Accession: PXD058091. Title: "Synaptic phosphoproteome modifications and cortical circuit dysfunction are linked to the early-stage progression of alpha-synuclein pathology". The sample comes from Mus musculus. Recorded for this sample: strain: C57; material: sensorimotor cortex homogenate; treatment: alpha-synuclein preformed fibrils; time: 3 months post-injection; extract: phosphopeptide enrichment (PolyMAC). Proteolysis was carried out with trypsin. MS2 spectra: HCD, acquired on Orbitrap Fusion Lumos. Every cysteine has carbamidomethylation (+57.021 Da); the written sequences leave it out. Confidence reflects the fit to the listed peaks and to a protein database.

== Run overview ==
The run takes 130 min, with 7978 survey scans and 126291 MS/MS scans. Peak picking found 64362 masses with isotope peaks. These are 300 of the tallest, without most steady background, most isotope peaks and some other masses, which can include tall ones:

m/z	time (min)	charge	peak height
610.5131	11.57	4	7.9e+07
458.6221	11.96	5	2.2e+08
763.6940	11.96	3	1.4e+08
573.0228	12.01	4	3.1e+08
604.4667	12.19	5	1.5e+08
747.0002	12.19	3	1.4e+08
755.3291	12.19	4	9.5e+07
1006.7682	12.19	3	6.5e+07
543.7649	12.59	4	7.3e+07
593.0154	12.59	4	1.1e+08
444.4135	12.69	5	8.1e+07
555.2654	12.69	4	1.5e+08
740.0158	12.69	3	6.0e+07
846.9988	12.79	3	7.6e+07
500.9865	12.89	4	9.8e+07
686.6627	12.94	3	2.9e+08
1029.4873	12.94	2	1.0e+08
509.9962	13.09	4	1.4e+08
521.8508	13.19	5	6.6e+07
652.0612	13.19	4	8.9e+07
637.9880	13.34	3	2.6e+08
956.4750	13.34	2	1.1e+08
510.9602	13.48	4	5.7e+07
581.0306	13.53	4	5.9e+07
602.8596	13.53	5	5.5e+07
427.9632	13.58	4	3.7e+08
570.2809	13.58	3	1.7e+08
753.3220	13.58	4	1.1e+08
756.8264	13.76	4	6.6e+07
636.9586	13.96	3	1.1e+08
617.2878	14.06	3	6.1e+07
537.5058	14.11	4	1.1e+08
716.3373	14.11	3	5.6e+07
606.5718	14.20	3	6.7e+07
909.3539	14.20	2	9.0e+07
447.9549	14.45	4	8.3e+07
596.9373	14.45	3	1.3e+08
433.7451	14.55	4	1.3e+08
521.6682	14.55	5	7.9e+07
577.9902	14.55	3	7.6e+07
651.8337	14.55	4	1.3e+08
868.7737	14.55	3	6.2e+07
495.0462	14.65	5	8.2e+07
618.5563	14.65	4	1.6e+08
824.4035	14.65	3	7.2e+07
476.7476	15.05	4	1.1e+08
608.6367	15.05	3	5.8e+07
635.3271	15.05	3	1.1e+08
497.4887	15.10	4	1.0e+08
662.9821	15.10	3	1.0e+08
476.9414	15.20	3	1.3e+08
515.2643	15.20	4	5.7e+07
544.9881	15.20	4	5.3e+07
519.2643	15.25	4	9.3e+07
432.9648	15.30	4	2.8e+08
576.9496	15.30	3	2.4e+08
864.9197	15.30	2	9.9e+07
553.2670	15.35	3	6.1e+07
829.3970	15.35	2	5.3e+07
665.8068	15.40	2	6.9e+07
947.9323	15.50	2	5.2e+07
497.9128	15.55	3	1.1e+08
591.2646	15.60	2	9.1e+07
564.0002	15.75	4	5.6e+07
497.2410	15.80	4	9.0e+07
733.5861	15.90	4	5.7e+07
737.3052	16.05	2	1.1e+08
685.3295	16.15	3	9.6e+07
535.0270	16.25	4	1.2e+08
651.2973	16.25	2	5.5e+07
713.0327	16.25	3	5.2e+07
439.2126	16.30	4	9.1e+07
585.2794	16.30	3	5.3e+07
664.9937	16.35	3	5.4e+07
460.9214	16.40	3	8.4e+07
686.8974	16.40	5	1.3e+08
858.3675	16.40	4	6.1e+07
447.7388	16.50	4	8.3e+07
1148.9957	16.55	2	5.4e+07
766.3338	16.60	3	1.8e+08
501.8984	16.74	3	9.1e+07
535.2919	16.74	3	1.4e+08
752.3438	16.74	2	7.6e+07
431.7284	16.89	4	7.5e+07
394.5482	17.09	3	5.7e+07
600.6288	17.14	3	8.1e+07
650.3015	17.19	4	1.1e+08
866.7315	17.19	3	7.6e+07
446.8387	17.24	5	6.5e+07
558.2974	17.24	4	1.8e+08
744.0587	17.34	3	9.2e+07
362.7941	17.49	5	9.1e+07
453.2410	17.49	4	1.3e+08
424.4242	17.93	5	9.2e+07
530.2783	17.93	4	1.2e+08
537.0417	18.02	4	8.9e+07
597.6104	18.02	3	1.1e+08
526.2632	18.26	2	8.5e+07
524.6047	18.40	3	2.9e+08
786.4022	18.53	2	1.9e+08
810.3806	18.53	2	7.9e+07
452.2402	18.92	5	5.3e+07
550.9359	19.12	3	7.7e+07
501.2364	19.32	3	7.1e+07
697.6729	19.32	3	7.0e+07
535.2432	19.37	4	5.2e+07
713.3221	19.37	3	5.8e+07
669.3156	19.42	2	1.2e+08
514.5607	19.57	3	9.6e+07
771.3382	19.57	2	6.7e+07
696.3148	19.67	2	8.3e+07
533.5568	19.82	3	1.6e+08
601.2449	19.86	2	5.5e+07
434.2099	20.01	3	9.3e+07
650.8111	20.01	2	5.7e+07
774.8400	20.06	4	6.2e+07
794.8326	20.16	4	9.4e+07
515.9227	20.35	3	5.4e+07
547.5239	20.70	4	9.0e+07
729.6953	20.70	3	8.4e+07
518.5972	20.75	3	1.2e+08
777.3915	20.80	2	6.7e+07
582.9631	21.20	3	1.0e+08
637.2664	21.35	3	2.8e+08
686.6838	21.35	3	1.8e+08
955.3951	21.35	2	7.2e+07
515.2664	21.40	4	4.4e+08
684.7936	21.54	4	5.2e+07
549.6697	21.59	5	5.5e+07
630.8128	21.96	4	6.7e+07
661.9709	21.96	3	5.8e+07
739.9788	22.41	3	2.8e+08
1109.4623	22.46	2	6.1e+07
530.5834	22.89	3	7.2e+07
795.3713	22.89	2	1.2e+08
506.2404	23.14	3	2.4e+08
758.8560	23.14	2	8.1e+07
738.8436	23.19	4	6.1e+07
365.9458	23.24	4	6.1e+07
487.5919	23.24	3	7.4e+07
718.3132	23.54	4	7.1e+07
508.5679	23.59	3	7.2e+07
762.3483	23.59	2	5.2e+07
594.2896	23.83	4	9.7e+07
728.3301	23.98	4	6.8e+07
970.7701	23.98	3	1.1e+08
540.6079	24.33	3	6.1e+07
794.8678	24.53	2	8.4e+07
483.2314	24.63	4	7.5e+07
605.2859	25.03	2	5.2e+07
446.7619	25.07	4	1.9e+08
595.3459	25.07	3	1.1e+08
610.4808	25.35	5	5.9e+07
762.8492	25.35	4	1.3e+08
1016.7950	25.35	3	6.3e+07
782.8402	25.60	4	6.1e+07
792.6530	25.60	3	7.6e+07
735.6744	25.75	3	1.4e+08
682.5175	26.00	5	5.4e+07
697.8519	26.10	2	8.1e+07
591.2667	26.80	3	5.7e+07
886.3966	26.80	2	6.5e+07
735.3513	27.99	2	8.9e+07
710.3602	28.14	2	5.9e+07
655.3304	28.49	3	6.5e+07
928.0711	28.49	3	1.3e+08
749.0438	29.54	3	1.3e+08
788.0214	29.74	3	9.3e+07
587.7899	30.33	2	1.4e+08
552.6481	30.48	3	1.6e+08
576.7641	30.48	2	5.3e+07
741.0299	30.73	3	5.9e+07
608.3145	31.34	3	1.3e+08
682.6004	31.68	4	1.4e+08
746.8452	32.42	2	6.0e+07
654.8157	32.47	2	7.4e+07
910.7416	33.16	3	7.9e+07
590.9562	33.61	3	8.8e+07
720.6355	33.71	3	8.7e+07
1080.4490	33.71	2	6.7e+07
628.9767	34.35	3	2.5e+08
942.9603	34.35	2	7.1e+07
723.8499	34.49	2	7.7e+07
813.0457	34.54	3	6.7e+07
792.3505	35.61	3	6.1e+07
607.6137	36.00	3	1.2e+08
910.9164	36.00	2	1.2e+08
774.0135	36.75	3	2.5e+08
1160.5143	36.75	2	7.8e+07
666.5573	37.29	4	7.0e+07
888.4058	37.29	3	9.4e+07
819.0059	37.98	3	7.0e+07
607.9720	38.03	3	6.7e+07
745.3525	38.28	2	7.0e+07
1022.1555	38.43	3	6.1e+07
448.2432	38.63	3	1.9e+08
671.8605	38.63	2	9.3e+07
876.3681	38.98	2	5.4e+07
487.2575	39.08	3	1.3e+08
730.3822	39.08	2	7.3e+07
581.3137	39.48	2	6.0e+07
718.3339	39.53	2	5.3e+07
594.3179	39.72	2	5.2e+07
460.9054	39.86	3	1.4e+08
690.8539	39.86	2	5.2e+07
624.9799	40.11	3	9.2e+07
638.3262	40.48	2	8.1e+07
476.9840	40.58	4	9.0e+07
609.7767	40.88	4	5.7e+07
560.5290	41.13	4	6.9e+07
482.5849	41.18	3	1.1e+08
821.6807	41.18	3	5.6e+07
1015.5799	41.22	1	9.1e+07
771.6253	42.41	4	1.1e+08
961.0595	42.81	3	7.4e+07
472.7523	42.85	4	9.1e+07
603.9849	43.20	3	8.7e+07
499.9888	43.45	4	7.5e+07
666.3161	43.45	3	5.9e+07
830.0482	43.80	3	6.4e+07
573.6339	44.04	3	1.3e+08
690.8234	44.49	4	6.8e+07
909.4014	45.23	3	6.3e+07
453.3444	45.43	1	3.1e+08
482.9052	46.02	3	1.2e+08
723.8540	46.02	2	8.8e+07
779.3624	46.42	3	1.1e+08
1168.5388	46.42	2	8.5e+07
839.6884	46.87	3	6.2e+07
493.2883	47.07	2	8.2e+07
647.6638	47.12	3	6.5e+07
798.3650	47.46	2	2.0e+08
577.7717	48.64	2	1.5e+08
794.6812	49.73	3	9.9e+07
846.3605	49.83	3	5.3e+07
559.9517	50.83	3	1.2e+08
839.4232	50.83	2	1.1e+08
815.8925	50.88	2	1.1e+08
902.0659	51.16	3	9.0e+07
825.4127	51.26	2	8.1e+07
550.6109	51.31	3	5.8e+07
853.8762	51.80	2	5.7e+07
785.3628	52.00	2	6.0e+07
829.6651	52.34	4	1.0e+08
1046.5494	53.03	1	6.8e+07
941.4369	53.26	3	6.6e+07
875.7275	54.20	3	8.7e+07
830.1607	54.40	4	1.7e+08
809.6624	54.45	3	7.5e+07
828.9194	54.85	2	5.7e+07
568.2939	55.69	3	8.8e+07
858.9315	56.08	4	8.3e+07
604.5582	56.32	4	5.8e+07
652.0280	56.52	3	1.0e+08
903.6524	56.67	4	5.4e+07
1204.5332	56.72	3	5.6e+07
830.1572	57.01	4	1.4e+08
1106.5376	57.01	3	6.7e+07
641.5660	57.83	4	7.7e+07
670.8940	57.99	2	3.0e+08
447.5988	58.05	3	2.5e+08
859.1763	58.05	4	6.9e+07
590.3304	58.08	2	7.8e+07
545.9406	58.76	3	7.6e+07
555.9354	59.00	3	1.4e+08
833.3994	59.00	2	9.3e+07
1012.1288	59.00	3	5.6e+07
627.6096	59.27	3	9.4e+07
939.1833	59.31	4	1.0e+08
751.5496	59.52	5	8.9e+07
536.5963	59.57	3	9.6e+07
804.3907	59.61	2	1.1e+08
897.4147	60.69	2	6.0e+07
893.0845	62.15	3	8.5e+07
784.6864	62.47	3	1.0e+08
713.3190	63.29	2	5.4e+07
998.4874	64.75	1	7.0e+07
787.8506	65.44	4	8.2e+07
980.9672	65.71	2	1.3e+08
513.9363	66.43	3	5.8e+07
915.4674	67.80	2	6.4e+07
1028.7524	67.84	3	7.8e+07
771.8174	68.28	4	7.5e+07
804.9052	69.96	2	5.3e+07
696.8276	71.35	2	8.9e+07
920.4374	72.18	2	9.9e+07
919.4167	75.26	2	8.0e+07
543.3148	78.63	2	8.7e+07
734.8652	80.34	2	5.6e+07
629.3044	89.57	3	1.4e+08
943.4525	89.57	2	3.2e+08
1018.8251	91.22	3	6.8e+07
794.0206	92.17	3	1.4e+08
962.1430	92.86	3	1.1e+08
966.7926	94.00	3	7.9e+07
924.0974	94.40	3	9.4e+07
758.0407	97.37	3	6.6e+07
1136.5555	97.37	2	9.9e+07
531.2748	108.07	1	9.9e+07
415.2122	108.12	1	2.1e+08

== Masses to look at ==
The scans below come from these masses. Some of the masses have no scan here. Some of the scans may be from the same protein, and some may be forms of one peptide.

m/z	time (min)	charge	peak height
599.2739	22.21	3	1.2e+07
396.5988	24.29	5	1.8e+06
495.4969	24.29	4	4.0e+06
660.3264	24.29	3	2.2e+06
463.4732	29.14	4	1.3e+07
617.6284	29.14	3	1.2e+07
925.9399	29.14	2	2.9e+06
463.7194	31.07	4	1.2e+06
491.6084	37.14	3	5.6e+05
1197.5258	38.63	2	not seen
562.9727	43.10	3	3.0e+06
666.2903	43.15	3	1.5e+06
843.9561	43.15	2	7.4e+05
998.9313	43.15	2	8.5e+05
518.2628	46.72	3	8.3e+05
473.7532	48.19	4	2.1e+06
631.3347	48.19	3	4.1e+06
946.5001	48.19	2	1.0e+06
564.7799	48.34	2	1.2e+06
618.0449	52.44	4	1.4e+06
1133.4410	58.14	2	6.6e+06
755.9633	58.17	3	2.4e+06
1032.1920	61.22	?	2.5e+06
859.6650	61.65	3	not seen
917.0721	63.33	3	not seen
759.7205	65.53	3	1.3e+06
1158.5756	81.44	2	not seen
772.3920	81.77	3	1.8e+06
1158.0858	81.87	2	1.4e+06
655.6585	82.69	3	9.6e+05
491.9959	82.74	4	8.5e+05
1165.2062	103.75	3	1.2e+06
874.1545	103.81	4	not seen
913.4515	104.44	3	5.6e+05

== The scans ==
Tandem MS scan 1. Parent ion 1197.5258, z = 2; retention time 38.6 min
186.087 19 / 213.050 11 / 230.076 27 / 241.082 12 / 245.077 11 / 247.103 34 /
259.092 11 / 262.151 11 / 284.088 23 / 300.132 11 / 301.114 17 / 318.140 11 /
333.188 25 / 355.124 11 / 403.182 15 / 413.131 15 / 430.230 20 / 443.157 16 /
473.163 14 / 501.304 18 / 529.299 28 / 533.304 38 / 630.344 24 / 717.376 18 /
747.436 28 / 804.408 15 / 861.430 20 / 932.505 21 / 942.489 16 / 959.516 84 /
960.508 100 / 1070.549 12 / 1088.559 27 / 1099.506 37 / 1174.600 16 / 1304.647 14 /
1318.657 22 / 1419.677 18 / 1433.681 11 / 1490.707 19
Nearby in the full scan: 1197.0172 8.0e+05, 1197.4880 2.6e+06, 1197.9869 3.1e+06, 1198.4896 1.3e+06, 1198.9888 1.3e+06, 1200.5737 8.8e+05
Possible peptides:
1) DGVEDGDSQGDGSSQPDTISIASR isolated at M+1 (prob. 90%)
Interpreted peaks: y9 at 959.516, y5 at 533.304, y7 at 747.436, int. GDG at 230.076, y3 at 333.188, y13 at 1318.657, y15 at 1490.707, int. QGD at 301.114, y9-NH3 at 942.489, y11 at 1174.600, y10-NH3 at 1070.549, y2 at 262.151, y14 at 1433.681

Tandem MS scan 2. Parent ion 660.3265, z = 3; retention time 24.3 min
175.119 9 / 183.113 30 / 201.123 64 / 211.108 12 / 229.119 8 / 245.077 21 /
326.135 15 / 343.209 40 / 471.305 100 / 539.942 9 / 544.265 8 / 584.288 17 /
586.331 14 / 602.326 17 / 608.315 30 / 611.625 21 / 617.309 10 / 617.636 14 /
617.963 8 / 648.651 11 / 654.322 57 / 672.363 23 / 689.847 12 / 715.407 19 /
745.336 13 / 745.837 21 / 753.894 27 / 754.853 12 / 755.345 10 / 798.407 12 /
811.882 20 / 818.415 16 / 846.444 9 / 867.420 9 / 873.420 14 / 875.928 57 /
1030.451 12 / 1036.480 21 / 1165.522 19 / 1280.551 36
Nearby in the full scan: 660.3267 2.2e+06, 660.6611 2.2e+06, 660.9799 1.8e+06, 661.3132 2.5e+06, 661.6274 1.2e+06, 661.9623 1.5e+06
Possible peptides:
1) EVDEYKNFRPDDPARK (prob. 99%)
Interpreted peaks: y4 at 471.305, a2 at 201.123, y14++ at 875.928, precursor-H2O+++ at 654.322, y10++ at 608.315, y12++ at 753.894, y11++ at 672.363, b12-H2O++ at 745.837, int. DE at 245.077, y14+++ at 584.288, y13++ at 818.415, b3-H2O at 326.135, y5 at 586.331, b2-H2O at 211.108, y7 at 798.407, y15+++ at 617.309, y14-NH3++ at 867.420, b2 at 229.119

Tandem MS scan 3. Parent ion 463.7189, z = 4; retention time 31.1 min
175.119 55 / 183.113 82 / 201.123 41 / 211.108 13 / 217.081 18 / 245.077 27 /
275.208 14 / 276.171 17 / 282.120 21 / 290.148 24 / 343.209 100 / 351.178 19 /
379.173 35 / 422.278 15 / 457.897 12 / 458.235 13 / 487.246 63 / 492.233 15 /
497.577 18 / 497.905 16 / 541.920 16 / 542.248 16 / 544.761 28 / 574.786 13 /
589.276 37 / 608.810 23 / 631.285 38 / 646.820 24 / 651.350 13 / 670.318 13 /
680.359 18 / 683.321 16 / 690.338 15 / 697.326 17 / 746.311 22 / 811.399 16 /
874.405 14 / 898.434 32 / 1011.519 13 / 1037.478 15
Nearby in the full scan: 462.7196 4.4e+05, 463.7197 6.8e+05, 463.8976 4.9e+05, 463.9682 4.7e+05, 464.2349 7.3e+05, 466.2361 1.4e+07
Compared with scan 2, this peptide measures about 127.11 Da lighter. Shifted by that mass, divided by the ion's charge: that scan's y10++ to 544.761 (y9++ here), y11++ to 608.810 (y10++ here), y12++ to 690.338 (y11++ here), y14+++ to 541.920 (y13+++ here).
Possible peptides:
1) EVDEYKN[+0.9840]FRPDDPAR (prob. 99%)
Interpreted peaks: y3 at 343.209, y8++ at 487.246, y1 at 175.119, a2 at 201.123, y9++ at 544.761, int. DE at 245.077, y10++ at 608.810, int. DE-CO at 217.081, y13+++ at 541.920, y11++ at 690.338, y4 at 458.235, b2-H2O at 211.108, y6 at 670.318

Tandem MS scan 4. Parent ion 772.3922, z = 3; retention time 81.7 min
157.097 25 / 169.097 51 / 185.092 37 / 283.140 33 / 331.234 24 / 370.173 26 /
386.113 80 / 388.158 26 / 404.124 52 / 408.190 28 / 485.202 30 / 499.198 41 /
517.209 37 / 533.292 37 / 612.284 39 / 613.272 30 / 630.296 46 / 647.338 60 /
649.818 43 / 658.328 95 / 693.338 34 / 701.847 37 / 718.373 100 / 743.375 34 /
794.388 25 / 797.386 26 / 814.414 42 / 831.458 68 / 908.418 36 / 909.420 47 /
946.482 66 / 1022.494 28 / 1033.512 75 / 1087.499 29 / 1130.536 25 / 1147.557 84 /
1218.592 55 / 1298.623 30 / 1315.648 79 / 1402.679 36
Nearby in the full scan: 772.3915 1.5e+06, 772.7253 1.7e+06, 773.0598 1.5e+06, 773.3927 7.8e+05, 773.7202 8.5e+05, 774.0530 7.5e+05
Possible peptides:
1) ENCLILAVSPANSDLANSDALK (prob. 99%)
Interpreted peaks: y7 at 718.373, y13++ at 658.328, y11 at 1147.557, b3-H2O at 386.113, y13 at 1315.648, y10 at 1033.512, y8 at 831.458, y9 at 946.482, y6 at 647.338, y12 at 1218.592, b3 at 404.124, int. PA at 169.097, b5 at 630.296, y13-NH3++ at 649.818, b7 at 814.414, b4-H2O at 499.198, b5-H2O at 612.284, y5 at 533.292, b4 at 517.209, y14++ at 701.847, int. SP at 185.092, y14 at 1402.679, b6 at 743.375, y14-NH3++ at 693.338, int. PAN at 283.140, y13-NH3 at 1298.623, int. PANSD at 485.202, int. SPAN at 370.173, b7-NH3 at 797.386, int. SP-CO at 157.097, y11-NH3 at 1130.536, y3 at 331.234

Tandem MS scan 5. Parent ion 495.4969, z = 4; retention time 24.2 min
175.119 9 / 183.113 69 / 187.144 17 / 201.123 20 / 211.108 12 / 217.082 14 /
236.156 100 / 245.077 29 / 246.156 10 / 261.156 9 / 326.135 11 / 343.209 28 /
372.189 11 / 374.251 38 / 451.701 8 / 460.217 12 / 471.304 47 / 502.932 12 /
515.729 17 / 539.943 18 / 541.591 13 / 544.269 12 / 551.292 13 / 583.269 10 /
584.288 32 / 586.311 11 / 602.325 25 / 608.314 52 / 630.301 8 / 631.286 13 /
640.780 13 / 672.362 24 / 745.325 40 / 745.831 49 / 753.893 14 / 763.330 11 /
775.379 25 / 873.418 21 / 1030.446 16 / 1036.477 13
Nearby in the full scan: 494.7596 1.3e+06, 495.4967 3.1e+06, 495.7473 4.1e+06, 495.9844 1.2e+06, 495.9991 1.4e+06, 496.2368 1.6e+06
The same neutral mass as scan 2, at another charge and at about the same time. Shared peaks include scan 2's y4, y10++, y11++, y12++ and y14+++.
Possible peptides:
1) EVDEYKNFRPDDPARK (prob. 90%)
Interpreted peaks: y4++ at 236.156, y10++ at 608.314, b12-H2O++ at 745.831, y4 at 471.304, y3 at 374.251, y14+++ at 584.288, int. DE at 245.077, y11++ at 672.362, a2 at 201.123, y12++ at 753.893, int. DE-CO at 217.082, y9++ at 551.292, y12+++ at 502.932, b2-H2O at 211.108, b3-H2O at 326.135

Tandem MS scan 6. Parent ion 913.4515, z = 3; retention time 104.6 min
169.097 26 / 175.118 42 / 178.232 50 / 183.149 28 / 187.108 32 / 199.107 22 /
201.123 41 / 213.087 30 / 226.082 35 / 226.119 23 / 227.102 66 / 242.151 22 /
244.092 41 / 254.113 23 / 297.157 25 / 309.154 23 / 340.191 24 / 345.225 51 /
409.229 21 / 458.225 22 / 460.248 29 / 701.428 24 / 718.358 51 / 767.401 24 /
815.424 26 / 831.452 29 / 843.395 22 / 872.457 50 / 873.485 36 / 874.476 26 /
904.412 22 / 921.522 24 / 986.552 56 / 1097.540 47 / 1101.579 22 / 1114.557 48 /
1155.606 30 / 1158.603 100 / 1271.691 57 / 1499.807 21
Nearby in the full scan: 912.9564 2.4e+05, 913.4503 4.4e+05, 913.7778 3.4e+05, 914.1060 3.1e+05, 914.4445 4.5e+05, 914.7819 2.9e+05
Possible peptides:
1) SSSS[+79.9663]PELQTLQDILGDLGDKIDIGR isolated at M+1 (prob. 25%)
2) SS[+79.9663]SSPELQTLQDILGDLGDKIDIGR isolated at M+1 (prob. 20%)
3) SSSSPELQT[+79.9663]LQDILGDLGDKIDIGR isolated at M+1 (prob. 15%)
4) SSS[+79.9663]SPELQTLQDILGDLGDKIDIGR isolated at M+1 (prob. 15%)
Interpreted peaks for the first candidate: y11 at 1158.603, y12 at 1271.691, y9 at 986.552, y3 at 345.225, y1 at 175.118, b3-H2O at 244.092, y8 at 873.485, y4 at 460.248, y6 at 701.428, y10 at 1101.579, int. TLQD at 458.225, y14 at 1499.807

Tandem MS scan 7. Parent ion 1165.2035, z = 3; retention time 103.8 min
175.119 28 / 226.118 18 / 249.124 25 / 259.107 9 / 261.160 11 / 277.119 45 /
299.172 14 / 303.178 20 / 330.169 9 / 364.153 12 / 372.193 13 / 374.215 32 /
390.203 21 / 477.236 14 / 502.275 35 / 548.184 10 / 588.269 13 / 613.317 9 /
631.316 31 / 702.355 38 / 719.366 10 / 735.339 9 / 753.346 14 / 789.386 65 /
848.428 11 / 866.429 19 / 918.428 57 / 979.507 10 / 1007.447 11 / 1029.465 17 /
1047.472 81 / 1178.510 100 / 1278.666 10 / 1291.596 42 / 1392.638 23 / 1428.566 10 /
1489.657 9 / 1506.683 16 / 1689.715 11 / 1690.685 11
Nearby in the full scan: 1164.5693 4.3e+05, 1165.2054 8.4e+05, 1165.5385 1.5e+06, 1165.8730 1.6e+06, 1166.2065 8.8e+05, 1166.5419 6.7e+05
Possible peptides:
1) EFIFSELLANLYSCGDQNTLMEESAEQAQR (prob. 99%)
Interpreted peaks: y10 at 1178.510, y9 at 1047.472, y7 at 789.386, y8 at 918.428, b2 at 277.119, y11 at 1291.596, y6 at 702.355, y4 at 502.275, y3 at 374.215, y5 at 631.316, y1 at 175.119, a2 at 249.124, y12 at 1392.638, b3 at 390.203, y2 at 303.178, b7 at 866.429, y9-H2O at 1029.465, y13 at 1506.683, int. LAN at 299.172, int. IFSE at 477.236, b6 at 753.346, b3-H2O at 372.193, int. FSE at 364.153, b7-H2O at 848.428, int. FI at 261.160, b8 at 979.507, y13-NH3 at 1489.657, b2-H2O at 259.107, int. SEL at 330.169, b6-H2O at 735.339

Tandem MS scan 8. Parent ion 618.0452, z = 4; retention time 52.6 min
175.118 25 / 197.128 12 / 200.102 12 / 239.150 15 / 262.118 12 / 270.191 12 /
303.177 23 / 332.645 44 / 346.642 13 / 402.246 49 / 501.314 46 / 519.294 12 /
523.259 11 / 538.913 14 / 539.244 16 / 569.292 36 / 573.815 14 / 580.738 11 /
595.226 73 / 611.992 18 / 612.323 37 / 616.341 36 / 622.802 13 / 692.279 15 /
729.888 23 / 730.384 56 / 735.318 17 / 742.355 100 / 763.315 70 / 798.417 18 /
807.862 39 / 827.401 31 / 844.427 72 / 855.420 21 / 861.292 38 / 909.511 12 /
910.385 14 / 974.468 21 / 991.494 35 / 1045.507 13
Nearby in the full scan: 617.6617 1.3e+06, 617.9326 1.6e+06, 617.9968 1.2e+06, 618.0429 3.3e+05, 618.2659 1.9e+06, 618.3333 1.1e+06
Possible peptides:
1) RIPMEDIPEDEDKCSAWLHK (prob. 60%)
Interpreted peaks: b6 at 742.355, y13++ at 807.862, b3-H2O++ at 175.118, y13+++ isotope at 539.244, y13+++ at 538.913, b2 at 270.191

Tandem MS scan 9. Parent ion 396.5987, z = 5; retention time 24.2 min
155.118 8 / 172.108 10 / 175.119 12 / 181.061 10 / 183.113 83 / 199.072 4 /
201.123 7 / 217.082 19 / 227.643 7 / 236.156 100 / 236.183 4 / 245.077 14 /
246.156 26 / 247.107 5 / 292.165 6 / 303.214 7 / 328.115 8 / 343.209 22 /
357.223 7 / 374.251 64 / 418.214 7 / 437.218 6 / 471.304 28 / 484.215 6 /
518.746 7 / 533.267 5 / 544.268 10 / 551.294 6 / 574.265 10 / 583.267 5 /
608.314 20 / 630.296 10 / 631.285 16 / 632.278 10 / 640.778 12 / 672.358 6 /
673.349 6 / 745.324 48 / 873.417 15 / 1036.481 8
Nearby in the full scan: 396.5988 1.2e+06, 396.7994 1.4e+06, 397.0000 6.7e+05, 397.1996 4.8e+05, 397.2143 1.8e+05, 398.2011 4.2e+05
Same neutral mass as scan 2, at another charge and at about the same time. The peaks in common include scan 2's y4, y10++ and y11++.
Possible peptides:
1) EVDEYKNFRPDDPARK (prob. 90%)
Interpreted peaks: y4++ at 236.156, y3 at 374.251, y4 at 471.304, y10++ at 608.314, int. DE-CO at 217.082, int. DE at 245.077, int. PDD at 328.115, y3-NH3 at 357.223, y4-NH3++ at 227.643, y2 at 303.214, a2 at 201.123, int. YK at 292.165, y9++ at 551.294, y11++ at 672.358, int. RPDD at 484.215

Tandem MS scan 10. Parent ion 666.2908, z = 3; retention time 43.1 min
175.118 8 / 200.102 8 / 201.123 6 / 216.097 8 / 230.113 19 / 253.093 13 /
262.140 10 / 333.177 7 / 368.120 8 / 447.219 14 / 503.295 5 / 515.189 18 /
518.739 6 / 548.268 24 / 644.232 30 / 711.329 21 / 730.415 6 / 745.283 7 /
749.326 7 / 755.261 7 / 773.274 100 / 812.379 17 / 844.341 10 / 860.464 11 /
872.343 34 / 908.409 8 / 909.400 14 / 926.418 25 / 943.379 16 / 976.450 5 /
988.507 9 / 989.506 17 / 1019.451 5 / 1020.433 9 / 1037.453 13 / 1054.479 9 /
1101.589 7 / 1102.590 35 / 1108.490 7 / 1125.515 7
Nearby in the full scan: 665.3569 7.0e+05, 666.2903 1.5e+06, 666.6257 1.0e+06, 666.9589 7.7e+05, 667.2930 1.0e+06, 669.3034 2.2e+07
Possible peptides:
1) HDDFEEVAQNTYTNADK (prob. 99%)
Interpreted peaks: b6 at 773.274, b7 at 872.343, b5 at 644.232, y8 at 926.418, y5 at 548.268, y6 at 711.329, b4 at 515.189, y7 at 812.379, b8 at 943.379, y4 at 447.219, y8-NH3 at 909.400, b2 at 253.093, y9-NH3 at 1037.453, y2 at 262.140, y9 at 1054.479, int. AQ at 200.102, b3 at 368.120, int. NT at 216.097, y8-H2O at 908.409, y3 at 333.177, y10 at 1125.515, a6 at 745.283, b6-H2O at 755.261, y10-NH3 at 1108.490, y9-H2O++ at 518.739

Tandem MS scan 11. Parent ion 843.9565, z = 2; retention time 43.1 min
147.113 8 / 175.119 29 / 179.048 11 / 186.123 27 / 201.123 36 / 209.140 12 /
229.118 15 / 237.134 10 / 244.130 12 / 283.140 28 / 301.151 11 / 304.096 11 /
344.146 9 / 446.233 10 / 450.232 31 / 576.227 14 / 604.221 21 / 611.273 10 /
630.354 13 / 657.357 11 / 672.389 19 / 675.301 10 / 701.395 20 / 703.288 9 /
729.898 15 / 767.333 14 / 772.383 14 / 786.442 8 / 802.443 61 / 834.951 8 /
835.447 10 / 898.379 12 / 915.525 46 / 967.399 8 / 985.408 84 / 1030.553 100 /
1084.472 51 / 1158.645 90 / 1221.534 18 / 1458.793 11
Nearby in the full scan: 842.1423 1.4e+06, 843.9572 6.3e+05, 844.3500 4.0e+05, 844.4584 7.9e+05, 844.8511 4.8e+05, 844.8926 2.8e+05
Possible peptides:
1) DIDGKKDITAALAAER (prob. 99%)
Interpreted peaks: y10 at 1030.553, y11 at 1158.645, y8 at 802.443, y9 at 915.525, a2 at 201.123, y1 at 175.119, int. GK at 186.123, y7 at 701.395, y13++ at 672.389, b2 at 229.118, y14++ at 729.898, b7 at 772.383, y6 at 630.354, int. KD at 244.130, int. DGK at 301.151, y14 at 1458.793, b6 at 657.357, precursor-NH3++ at 835.447, y4 at 446.233, b3 at 344.146, y15++ at 786.442, precursor-H2O++ at 834.951
Apparently also in the isolation window: DMGYHVSMMADSTSR, 2+, precursor 844.35. Ions: b3 at 304.096, y4 at 450.232, b5 at 604.221, b6 at 703.288, y7 at 767.333, y8 at 898.379, y9 at 985.408, y10 at 1084.472, y11 at 1221.534

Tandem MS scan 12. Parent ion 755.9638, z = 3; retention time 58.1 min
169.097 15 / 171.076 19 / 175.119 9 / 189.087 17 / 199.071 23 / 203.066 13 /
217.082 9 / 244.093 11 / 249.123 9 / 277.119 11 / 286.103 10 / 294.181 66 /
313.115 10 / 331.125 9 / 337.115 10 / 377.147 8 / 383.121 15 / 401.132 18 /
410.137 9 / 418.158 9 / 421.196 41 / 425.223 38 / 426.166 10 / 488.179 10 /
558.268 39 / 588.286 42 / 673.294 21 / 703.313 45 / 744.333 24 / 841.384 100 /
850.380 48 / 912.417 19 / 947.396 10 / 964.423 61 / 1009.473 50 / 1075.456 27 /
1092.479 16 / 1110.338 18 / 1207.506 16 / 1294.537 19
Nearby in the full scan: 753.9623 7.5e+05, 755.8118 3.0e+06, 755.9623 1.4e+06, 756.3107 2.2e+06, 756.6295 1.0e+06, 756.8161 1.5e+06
Possible peptides:
1) FEEEDDDDDFPAPADGYYR (prob. 99%)
Interpreted peaks: y7 at 841.384, y9 at 1009.473, y7++ at 421.196, y4 at 558.268, y6 at 744.333, y5 at 673.294, y8 at 912.417, b9 at 1110.338, b2 at 277.119, int. ADG at 244.093, y1 at 175.119, a2 at 249.123

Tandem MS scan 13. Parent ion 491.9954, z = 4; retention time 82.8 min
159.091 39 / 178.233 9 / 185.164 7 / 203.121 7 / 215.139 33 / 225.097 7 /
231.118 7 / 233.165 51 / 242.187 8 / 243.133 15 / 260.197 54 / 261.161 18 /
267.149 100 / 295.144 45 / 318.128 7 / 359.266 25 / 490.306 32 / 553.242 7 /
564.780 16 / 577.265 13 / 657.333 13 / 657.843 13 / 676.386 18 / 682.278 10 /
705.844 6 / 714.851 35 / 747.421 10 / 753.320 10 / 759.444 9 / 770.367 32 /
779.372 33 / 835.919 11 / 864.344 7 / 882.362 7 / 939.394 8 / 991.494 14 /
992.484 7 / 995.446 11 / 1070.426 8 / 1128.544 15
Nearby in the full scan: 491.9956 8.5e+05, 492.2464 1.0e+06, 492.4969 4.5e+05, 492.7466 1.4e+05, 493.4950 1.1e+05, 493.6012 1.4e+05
Possible peptides:
1) FFLEN[+0.9840]GKHDEAWMVLK (prob. 98%)
Interpreted peaks: a2 at 267.149, y2 at 260.197, int. FL-CO at 233.165, b2 at 295.144, imm W at 159.091, y12++ at 714.851, y13++ at 779.372, int. LE-CO at 215.139, y4 at 490.306, y13-H2O++ at 770.367, y3 at 359.266, int. FL at 261.161, y5 at 676.386, y9++ at 564.780, y9 at 1128.544, int. LE at 243.133, y8 at 991.494, y11++ at 657.333, y14++ at 835.919, y6 at 747.421, y2-H2O at 242.187, int. MV-CO at 203.121, int. MV at 231.118, int. WM at 318.128, y12-H2O++ at 705.844

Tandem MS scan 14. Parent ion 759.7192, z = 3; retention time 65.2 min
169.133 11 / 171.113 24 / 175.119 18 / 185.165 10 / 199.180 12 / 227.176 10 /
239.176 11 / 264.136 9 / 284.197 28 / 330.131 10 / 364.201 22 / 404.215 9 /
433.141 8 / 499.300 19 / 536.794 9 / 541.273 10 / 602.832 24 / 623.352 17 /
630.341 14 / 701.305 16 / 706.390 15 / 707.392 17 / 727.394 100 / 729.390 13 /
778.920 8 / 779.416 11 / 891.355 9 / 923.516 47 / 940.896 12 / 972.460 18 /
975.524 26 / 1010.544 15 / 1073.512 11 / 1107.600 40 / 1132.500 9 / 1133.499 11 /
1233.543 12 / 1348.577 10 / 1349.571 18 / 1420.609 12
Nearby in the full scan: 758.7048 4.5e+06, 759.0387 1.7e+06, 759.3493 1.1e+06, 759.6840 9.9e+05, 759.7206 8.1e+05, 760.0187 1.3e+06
Possible peptides:
1) KASGPLS[+79.9663]PPTGPPSPVPMGPAVR (prob. 75%)
2) KAS[+79.9663]GPLSPPTGPPSPVPMGPAVR (prob. 15%)
Interpreted peaks for the first candidate: y7 at 727.394, y9 at 923.516, y11 at 1107.600, b11-H3PO4 at 975.524, y12++ at 602.832, y7++ at 364.201, y5 at 499.300, y1 at 175.119, b7-H3PO4 at 623.352, y10 at 1010.544, y6 at 630.341, y16++ isotope at 779.416, b11 at 1073.512, b12-H3PO4++ at 536.794, y16++ at 778.920
Apparently also in the isolation window: VAILVDDMADTCGTICHAADK, 3+, precursor 759.35. Ions: b2 at 171.113, b3 at 284.197, y4 at 404.215, y5 at 541.273, y6 at 701.305, y9 at 972.460, y11 at 1233.543

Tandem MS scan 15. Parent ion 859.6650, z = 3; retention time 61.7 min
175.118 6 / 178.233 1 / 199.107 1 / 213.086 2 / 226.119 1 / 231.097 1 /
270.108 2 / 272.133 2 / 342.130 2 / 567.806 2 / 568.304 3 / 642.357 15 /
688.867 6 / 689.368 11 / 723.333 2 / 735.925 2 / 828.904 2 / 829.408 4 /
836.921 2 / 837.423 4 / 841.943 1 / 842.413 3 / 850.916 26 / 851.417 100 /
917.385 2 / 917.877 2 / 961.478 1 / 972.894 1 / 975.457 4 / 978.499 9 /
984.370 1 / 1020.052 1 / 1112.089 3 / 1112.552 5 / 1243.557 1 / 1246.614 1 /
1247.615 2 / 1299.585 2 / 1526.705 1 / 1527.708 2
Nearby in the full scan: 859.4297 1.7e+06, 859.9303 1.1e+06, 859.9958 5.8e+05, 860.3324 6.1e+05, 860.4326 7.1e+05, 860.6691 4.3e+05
Possible peptides:
1) ASETEENGS[+79.9663]DSFMHSMDPQLER (prob. 20%)
2) AS[+79.9663]ETEENGSDSFMHSMDPQLER (prob. 15%)
3) ASETEENGSDS[+79.9663]FMHSMDPQLER (prob. 15%)
4) ASET[+79.9663]EENGSDSFMHSMDPQLER (prob. 10%)
Interpreted peaks for the first candidate: y5 at 642.357, y1 at 175.118, y8 at 975.457, b3-H2O at 270.108, y10 at 1243.557

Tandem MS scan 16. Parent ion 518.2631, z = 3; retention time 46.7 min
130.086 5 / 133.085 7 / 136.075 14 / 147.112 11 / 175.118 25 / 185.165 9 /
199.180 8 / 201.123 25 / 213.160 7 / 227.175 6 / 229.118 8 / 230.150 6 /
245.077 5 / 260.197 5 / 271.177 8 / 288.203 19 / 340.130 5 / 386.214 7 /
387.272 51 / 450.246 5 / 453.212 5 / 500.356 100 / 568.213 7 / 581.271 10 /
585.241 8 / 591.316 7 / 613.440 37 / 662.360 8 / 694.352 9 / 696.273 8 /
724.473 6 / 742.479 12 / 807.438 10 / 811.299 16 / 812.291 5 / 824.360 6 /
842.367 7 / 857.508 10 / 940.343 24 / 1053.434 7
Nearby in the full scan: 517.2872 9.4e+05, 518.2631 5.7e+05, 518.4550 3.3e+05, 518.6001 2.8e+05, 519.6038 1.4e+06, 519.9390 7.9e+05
Possible peptides:
1) KTS[+79.9663]GNQDEILVIR (prob. 90%)
2) KT[+79.9663]SGNQDEILVIR (prob. 5%)
Interpreted peaks for the first candidate: y4 at 500.356, y3 at 387.272, y5 at 613.440, y1 at 175.118, b8 at 940.343, y2 at 288.203, b7 at 811.299, y6 at 742.479, y7 at 857.508, int. LV-CO at 185.165, y2-NH3 at 271.177, b6 at 696.273, int. IL-CO at 199.180, b8-H3PO4 at 842.367, b9 at 1053.434, y10+++ at 386.214, int. LV at 213.160, b5 at 568.213, y6-H2O at 724.473, int. IL at 227.175, b2 at 230.150, int. DE at 245.077, b6-NH3++ at 340.130

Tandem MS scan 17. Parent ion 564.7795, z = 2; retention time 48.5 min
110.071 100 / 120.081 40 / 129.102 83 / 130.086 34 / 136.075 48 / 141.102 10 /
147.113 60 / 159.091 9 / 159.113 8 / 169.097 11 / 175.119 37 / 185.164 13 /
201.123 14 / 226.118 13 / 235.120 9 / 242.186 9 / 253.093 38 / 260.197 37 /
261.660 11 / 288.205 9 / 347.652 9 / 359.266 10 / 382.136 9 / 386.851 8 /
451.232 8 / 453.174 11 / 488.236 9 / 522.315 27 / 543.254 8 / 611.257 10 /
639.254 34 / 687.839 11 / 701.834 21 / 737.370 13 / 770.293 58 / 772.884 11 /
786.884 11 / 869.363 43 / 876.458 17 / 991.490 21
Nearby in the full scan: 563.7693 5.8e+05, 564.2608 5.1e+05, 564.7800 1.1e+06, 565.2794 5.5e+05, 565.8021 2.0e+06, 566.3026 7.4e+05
Against scan 13, the neutral mass is about 836.41 Da lighter. Shared peaks include that scan's y2, y3 and y8.
Possible peptides:
1) HDEAWMVLK (prob. 99%)
Interpreted peaks: imm H at 110.071, y1-H2O at 129.102, y1 at 147.113, b6 at 770.293, b7 at 869.363, b2 at 253.093, y2 at 260.197, b5 at 639.254, y1-NH3 at 130.086, y8 at 991.490, y7 at 876.458, b4 at 453.174, a5 at 611.257, y3 at 359.266, imm W at 159.091, y2-H2O at 242.186, int. AWMV at 488.236, b3 at 382.136

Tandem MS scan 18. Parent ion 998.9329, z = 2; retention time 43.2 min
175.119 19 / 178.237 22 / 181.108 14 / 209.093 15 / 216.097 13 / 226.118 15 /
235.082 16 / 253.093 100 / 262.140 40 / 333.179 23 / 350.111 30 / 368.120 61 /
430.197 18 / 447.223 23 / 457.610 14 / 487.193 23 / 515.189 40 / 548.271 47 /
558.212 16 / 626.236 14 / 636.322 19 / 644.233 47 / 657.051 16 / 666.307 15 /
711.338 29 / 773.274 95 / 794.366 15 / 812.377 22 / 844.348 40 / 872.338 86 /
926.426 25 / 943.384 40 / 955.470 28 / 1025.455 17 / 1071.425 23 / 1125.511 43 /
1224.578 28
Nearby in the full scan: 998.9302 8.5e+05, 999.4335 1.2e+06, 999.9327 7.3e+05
Same neutral mass as scan 10, at another charge and at about the same time. Recurring here: that scan's y2, y3, y4, y5, y6, y7, y8 and y10.
Possible peptides:
1) HDDFEEVAQNTYTNADK (prob. 99%)
Interpreted peaks: b2 at 253.093, b6 at 773.274, b7 at 872.338, b3 at 368.120, b5 at 644.233, y5 at 548.271, y10 at 1125.511, a7 at 844.348, y2 at 262.140, b4 at 515.189, b8 at 943.384, b3-H2O at 350.111, y6 at 711.338, y11 at 1224.578, y8 at 926.426, y3 at 333.179, b9 at 1071.425, y4 at 447.223, a4 at 487.193, y7 at 812.377, y4-NH3 at 430.197, b2-H2O at 235.082, y7-H2O at 794.366, int. NT at 216.097

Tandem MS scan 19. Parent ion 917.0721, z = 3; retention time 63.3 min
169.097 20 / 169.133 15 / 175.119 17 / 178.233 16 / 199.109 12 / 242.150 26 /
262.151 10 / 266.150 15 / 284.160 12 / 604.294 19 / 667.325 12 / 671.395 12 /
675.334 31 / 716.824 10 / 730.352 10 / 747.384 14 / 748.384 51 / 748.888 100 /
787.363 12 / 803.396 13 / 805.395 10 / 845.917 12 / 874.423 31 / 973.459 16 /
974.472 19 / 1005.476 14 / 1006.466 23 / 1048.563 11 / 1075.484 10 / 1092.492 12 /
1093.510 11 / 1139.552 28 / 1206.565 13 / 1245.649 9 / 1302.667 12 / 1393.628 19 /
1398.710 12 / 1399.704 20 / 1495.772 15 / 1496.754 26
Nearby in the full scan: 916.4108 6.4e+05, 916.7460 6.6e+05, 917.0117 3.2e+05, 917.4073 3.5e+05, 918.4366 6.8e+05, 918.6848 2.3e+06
Possible peptides:
1) IQTS[+79.9663]LTSASLGSADENSMAQADDNLK isolated at M+2 (prob. 20%)
2) IQT[+79.9663]SLTSASLGSADENSMAQADDNLK isolated at M+2 (prob. 15%)
3) IQTSLTS[+79.9663]ASLGSADENSMAQADDNLK isolated at M+2 (prob. 10%)
4) IQTSLTSAS[+79.9663]LGSADENSMAQADDNLK isolated at M+2 (prob. 10%)
Interpreted peaks for the first candidate: y8 at 874.423, y6 at 675.334, b11 at 1139.552, b2 at 242.150, y5 at 604.294, y9 at 1005.476, y7 at 803.396, y11 at 1206.565, y10 at 1092.492, y10-NH3 at 1075.484

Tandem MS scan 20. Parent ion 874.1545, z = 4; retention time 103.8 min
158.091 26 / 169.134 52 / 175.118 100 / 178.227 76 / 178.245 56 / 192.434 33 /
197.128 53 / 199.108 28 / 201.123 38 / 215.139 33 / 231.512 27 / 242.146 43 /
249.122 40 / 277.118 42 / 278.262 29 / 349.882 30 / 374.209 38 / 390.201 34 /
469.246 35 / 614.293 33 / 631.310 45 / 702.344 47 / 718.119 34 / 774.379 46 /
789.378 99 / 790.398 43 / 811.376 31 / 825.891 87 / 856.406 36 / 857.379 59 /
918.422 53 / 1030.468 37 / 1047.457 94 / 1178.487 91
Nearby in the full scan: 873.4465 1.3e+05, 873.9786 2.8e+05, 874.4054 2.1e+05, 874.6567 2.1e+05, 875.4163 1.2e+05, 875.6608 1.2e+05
The same neutral mass as scan 7, in a different charge state and at about the same time. Shared peaks include scan 7's y1, y3, y5, y6, y7, y8, y9 and y10.
Possible peptides:
1) EFIFSELLANLYSCGDQNTLMEESAEQAQR (prob. 90%)
Interpreted peaks: y1 at 175.118, y7 at 789.378, y9 at 1047.457, y10 at 1178.487, y8 at 918.422, int. TL-H2O at 197.128, y6 at 702.344, y5 at 631.310, b2 at 277.118, a2 at 249.122, y3 at 374.209, b3 at 390.201, int. TL at 215.139, y5-NH3 at 614.293, y1-NH3 at 158.091

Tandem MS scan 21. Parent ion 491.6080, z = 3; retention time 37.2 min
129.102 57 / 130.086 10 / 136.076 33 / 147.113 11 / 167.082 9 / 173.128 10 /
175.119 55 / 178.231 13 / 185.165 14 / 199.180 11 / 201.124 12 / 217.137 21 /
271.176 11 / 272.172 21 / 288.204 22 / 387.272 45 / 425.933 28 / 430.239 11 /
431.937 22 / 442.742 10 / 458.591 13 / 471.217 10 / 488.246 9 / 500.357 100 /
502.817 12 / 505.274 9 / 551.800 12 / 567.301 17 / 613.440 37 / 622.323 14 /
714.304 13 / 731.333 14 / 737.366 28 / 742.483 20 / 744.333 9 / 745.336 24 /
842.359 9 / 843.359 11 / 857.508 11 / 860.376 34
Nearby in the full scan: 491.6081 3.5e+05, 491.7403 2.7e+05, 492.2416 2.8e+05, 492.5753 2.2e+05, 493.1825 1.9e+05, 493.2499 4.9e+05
Relative to scan 16, this peptide measures about 79.97 Da lighter. Shared peaks include that scan's y1, y2, y3, y4, y5, y6 and y7. Moved by the same mass: scan 16's b5 to 488.246, b7 to 731.333, b8 to 860.376.
Possible peptides:
1) KTSGNQDEILVIR (prob. 99%)
Interpreted peaks: y4 at 500.357, y1 at 175.119, y3 at 387.272, y5 at 613.440, b8 at 860.376, y2 at 288.204, y6 at 742.483, b7 at 731.333, b7-NH3 at 714.304, y2-NH3 at 271.176, y7 at 857.508, b5-NH3 at 471.217, b5 at 488.246, b8-H2O at 842.359

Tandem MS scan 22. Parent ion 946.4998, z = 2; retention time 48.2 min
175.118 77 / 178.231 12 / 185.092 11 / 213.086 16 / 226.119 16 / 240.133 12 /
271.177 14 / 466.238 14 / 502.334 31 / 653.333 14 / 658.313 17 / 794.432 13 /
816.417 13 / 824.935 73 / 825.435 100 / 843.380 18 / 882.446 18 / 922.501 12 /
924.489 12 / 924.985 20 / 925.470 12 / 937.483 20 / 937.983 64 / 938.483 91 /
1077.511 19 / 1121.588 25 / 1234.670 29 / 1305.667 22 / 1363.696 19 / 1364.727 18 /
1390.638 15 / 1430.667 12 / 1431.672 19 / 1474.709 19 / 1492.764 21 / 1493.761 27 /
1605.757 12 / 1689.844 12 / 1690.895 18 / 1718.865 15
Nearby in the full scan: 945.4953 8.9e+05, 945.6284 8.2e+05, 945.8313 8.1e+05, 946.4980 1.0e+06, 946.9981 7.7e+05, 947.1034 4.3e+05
Possible peptides:
1) KDREELAQQYETILR (prob. 99%)
Interpreted peaks: y13++ isotope at 825.435, precursor-NH3++ isotope at 938.483, y1 at 175.118, y13++ at 824.935, precursor-NH3++ at 937.983, y4 at 502.334, y10 at 1234.670, y12 isotope at 1493.761, y9 at 1121.588, y12 at 1492.764, precursor-H2O++ at 937.483, y11 at 1363.696, y14++ at 882.446, b5 at 658.313, b2-H2O at 226.119, b11 at 1390.638, y2-NH3 at 271.177, y6 at 794.432, y13-NH3++ at 816.417, y7 at 922.501

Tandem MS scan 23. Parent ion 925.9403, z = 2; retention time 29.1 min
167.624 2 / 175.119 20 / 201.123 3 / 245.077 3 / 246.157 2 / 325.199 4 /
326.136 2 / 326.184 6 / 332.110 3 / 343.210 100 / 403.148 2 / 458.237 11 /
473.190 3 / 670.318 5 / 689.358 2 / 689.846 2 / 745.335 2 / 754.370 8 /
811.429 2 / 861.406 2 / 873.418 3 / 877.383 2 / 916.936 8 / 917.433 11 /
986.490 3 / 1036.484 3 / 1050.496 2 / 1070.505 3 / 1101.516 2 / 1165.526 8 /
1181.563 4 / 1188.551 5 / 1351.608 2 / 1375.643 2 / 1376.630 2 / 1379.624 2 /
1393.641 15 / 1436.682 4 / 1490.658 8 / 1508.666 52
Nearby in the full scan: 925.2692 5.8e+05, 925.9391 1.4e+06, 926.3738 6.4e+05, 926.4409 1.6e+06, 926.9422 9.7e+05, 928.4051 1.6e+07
Compared with scan 3, this peptide measures about 0.98 Da lighter. Shared peaks include scan 3's y1, y3, y4 and y6. Shifted by that mass, divided by the ion's charge: that scan's y11++ to 689.846.
Possible peptides:
1) EVDEYKNFRPDDPAR (prob. 99%)
Interpreted peaks: y3 at 343.210, b12 at 1508.666, y1 at 175.119, b11 at 1393.641, y4 at 458.237, precursor-NH3++ at 917.433, precursor-H2O++ at 916.936, b12-H2O at 1490.658, y12++ at 754.370, y3-NH3 at 326.184, y6 at 670.318, y3-H2O at 325.199, b9 at 1181.563, y9-NH3 at 1070.505, int. DE at 245.077, a2 at 201.123, b4 at 473.190, y11++ at 689.846, b3-H2O at 326.136, y2 at 246.157, b11-H2O at 1375.643

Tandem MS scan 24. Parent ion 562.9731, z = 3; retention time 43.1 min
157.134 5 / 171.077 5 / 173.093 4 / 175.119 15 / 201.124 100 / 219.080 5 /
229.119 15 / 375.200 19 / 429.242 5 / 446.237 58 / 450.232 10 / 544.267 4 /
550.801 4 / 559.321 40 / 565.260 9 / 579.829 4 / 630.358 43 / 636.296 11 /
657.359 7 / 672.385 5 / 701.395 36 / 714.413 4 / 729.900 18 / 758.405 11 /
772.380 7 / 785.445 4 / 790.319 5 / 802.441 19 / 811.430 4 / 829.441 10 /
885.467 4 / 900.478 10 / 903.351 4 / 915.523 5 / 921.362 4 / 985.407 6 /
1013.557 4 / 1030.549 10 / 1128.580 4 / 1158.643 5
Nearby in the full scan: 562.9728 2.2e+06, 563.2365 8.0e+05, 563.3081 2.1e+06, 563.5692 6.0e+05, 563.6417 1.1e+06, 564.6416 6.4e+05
The same neutral mass as scan 11, in a different charge state and at about the same time. Recurring here: that scan's y6, y7, y8, y9, y10, y11, y13++ and y14++.
Possible peptides:
1) DIDGKKDITAALAAER (prob. 99%)
Interpreted peaks: a2 at 201.124, y4 at 446.237, y6 at 630.358, y5 at 559.321, y7 at 701.395, y8 at 802.441, y3 at 375.200, y14++ at 729.900, b2 at 229.119, y1 at 175.119, y10 at 1030.549, b6 at 657.359, b7 at 772.380, y13++ at 672.385, y9 at 915.523, y11 at 1158.643, b8 at 885.467, b11 at 1128.580, y11++ at 579.829, int. TA at 173.093
Apparently also in the isolation window: DMGYHVSMMADSTSR, 3+, precursor 563.23. Ions: y4 at 450.232, y5 at 565.260, y6 at 636.296, b7 at 790.319, b8 at 921.362, y9 at 985.407

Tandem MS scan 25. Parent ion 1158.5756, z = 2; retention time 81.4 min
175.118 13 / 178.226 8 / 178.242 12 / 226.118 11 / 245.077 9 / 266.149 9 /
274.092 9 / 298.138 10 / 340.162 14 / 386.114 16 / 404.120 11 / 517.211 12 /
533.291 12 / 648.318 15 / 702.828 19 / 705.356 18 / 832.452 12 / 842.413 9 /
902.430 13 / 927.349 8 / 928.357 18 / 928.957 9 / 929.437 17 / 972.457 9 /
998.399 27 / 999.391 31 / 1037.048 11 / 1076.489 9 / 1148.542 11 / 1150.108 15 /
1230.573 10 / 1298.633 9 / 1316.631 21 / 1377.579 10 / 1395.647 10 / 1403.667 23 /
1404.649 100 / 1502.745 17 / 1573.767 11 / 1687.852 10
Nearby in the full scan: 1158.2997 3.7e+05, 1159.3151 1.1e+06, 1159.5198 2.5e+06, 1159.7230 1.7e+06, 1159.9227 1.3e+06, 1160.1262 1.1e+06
Relative to scan 4, this peptide measures about 0.98 Da heavier. The peaks in common include scan 4's b3, b4 and y5. Moved by the same mass: that scan's y6 to 648.318, y8 to 832.452, y11 to 1148.542, y13 to 1316.631, y14 to 1403.667.
Possible peptides:
1) ENCLILAVSPANSDLAN[+0.9840]SDALK (prob. 99%)
Interpreted peaks: y14 at 1403.667, y13 at 1316.631, y15 at 1502.745, b3-H2O at 386.114, y6 at 648.318, y5 at 533.291, b4 at 517.211, y8 at 832.452, b3 at 404.120, y16 at 1573.767, y11 at 1148.542, y20++ at 1037.048, y13-H2O at 1298.633

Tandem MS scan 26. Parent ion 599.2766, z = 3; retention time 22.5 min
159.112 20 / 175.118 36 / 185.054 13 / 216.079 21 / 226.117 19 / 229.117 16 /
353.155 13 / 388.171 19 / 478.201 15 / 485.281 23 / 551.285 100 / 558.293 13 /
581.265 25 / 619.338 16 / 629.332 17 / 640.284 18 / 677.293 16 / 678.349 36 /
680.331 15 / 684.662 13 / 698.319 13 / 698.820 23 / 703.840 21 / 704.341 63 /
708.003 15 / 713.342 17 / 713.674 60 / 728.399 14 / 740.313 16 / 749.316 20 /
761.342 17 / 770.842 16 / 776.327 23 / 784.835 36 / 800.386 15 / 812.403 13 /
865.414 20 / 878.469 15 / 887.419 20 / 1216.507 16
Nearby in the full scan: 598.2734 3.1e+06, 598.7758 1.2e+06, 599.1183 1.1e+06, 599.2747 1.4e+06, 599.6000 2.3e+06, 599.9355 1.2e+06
Possible peptides:
1) RLEAESGGSSSPTMCAR (prob. 60%)
Interpreted peaks: y1 at 175.118, b9 at 887.419, b8 at 800.386

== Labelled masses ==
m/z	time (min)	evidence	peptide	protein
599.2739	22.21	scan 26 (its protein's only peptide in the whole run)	RLEAESGGSSSPTMCAR (uncertain)	Slc49a3, if the peptide is right (rests on one peptide)
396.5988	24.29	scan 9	EVDEYKNFRPDDPARK	Dnm1
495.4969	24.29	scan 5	EVDEYKNFRPDDPARK	Dnm1
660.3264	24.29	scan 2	EVDEYKNFRPDDPARK	Dnm1
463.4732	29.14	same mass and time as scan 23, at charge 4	EVDEYKNFRPDDPAR	Dnm1
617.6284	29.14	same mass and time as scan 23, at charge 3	EVDEYKNFRPDDPAR	Dnm1
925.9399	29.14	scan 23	EVDEYKNFRPDDPAR	Dnm1
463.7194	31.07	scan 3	EVDEYKN[+0.9840]FRPDDPAR	Dnm1
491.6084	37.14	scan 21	KTSGNQDEILVIR	Dnm1
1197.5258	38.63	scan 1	DGVEDGDSQGDGSSQPDTISIASR isolated at M+1	Kalrn
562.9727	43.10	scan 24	DIDGKKDITAALAAER	Dnm1
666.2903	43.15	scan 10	HDDFEEVAQNTYTNADK	Kalrn
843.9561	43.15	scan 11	DIDGKKDITAALAAER	Dnm1
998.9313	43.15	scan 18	HDDFEEVAQNTYTNADK	Kalrn
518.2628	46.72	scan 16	KTS[+79.9663]GNQDEILVIR (site uncertain)	Dnm1
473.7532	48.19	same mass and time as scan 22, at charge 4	KDREELAQQYETILR	Sv2a
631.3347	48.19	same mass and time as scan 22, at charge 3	KDREELAQQYETILR	Sv2a
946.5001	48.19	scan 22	KDREELAQQYETILR	Sv2a
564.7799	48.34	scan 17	HDEAWMVLK	Sv2a
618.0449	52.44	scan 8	RIPMEDIPEDEDKCSAWLHK (uncertain)	Agpat4, if the peptide is right
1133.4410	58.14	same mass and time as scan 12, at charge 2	FEEEDDDDDFPAPADGYYR	Sv2a
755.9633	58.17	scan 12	FEEEDDDDDFPAPADGYYR	Sv2a
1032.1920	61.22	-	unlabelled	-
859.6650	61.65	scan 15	ASETEENGS[+79.9663]DSFMHSMDPQLER (only a guess)	Dnm1, if the peptide is right
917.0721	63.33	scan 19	IQTS[+79.9663]LTSASLGSADENSMAQADDNLK isolated at M+2 (only a guess)	Tsc2, if the peptide is right
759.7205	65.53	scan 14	KASGPLS[+79.9663]PPTGPPSPVPMGPAVR (site uncertain)	Tsc2
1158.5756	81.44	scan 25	ENCLILAVSPANSDLAN[+0.9840]SDALK	Dnm1
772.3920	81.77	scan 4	ENCLILAVSPANSDLANSDALK	Dnm1
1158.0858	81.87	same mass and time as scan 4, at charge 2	ENCLILAVSPANSDLANSDALK	Dnm1
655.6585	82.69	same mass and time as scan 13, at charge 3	FFLEN[+0.9840]GKHDEAWMVLK	Sv2a
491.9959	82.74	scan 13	FFLEN[+0.9840]GKHDEAWMVLK	Sv2a
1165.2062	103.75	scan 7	EFIFSELLANLYSCGDQNTLMEESAEQAQR	Dnm1
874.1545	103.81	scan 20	EFIFSELLANLYSCGDQNTLMEESAEQAQR	Dnm1
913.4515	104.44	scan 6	SSSS[+79.9663]PELQTLQDILGDLGDKIDIGR isolated at M+1 (only a guess)	Tsc2, if the peptide is right

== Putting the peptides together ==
- Scans 1, 10 and 18: 2 peptides of Kalirin (Kalrn, A2CG49). These scans cover residues 562-578 and 1583-1606 of its 2964 residues.
- Scans 2, 3, 4, 5, 7, 9, 11, 16, 20, 21, 23, 24 and 25: 6 peptides of Dynamin-1 (Dnm1, P39053). These scans cover residues 167-188, 241-256, 310-325, 510-522 and 695-724 of its 867 residues. Scan 15 may belong here too.
- Scans 12, 13, 17 and 22: 4 peptides of Synaptic vesicle glycoprotein 2A (Sv2a, Q9JIS5). These scans cover residues 49-67, 143-157 and 360-375 of its 742 residues.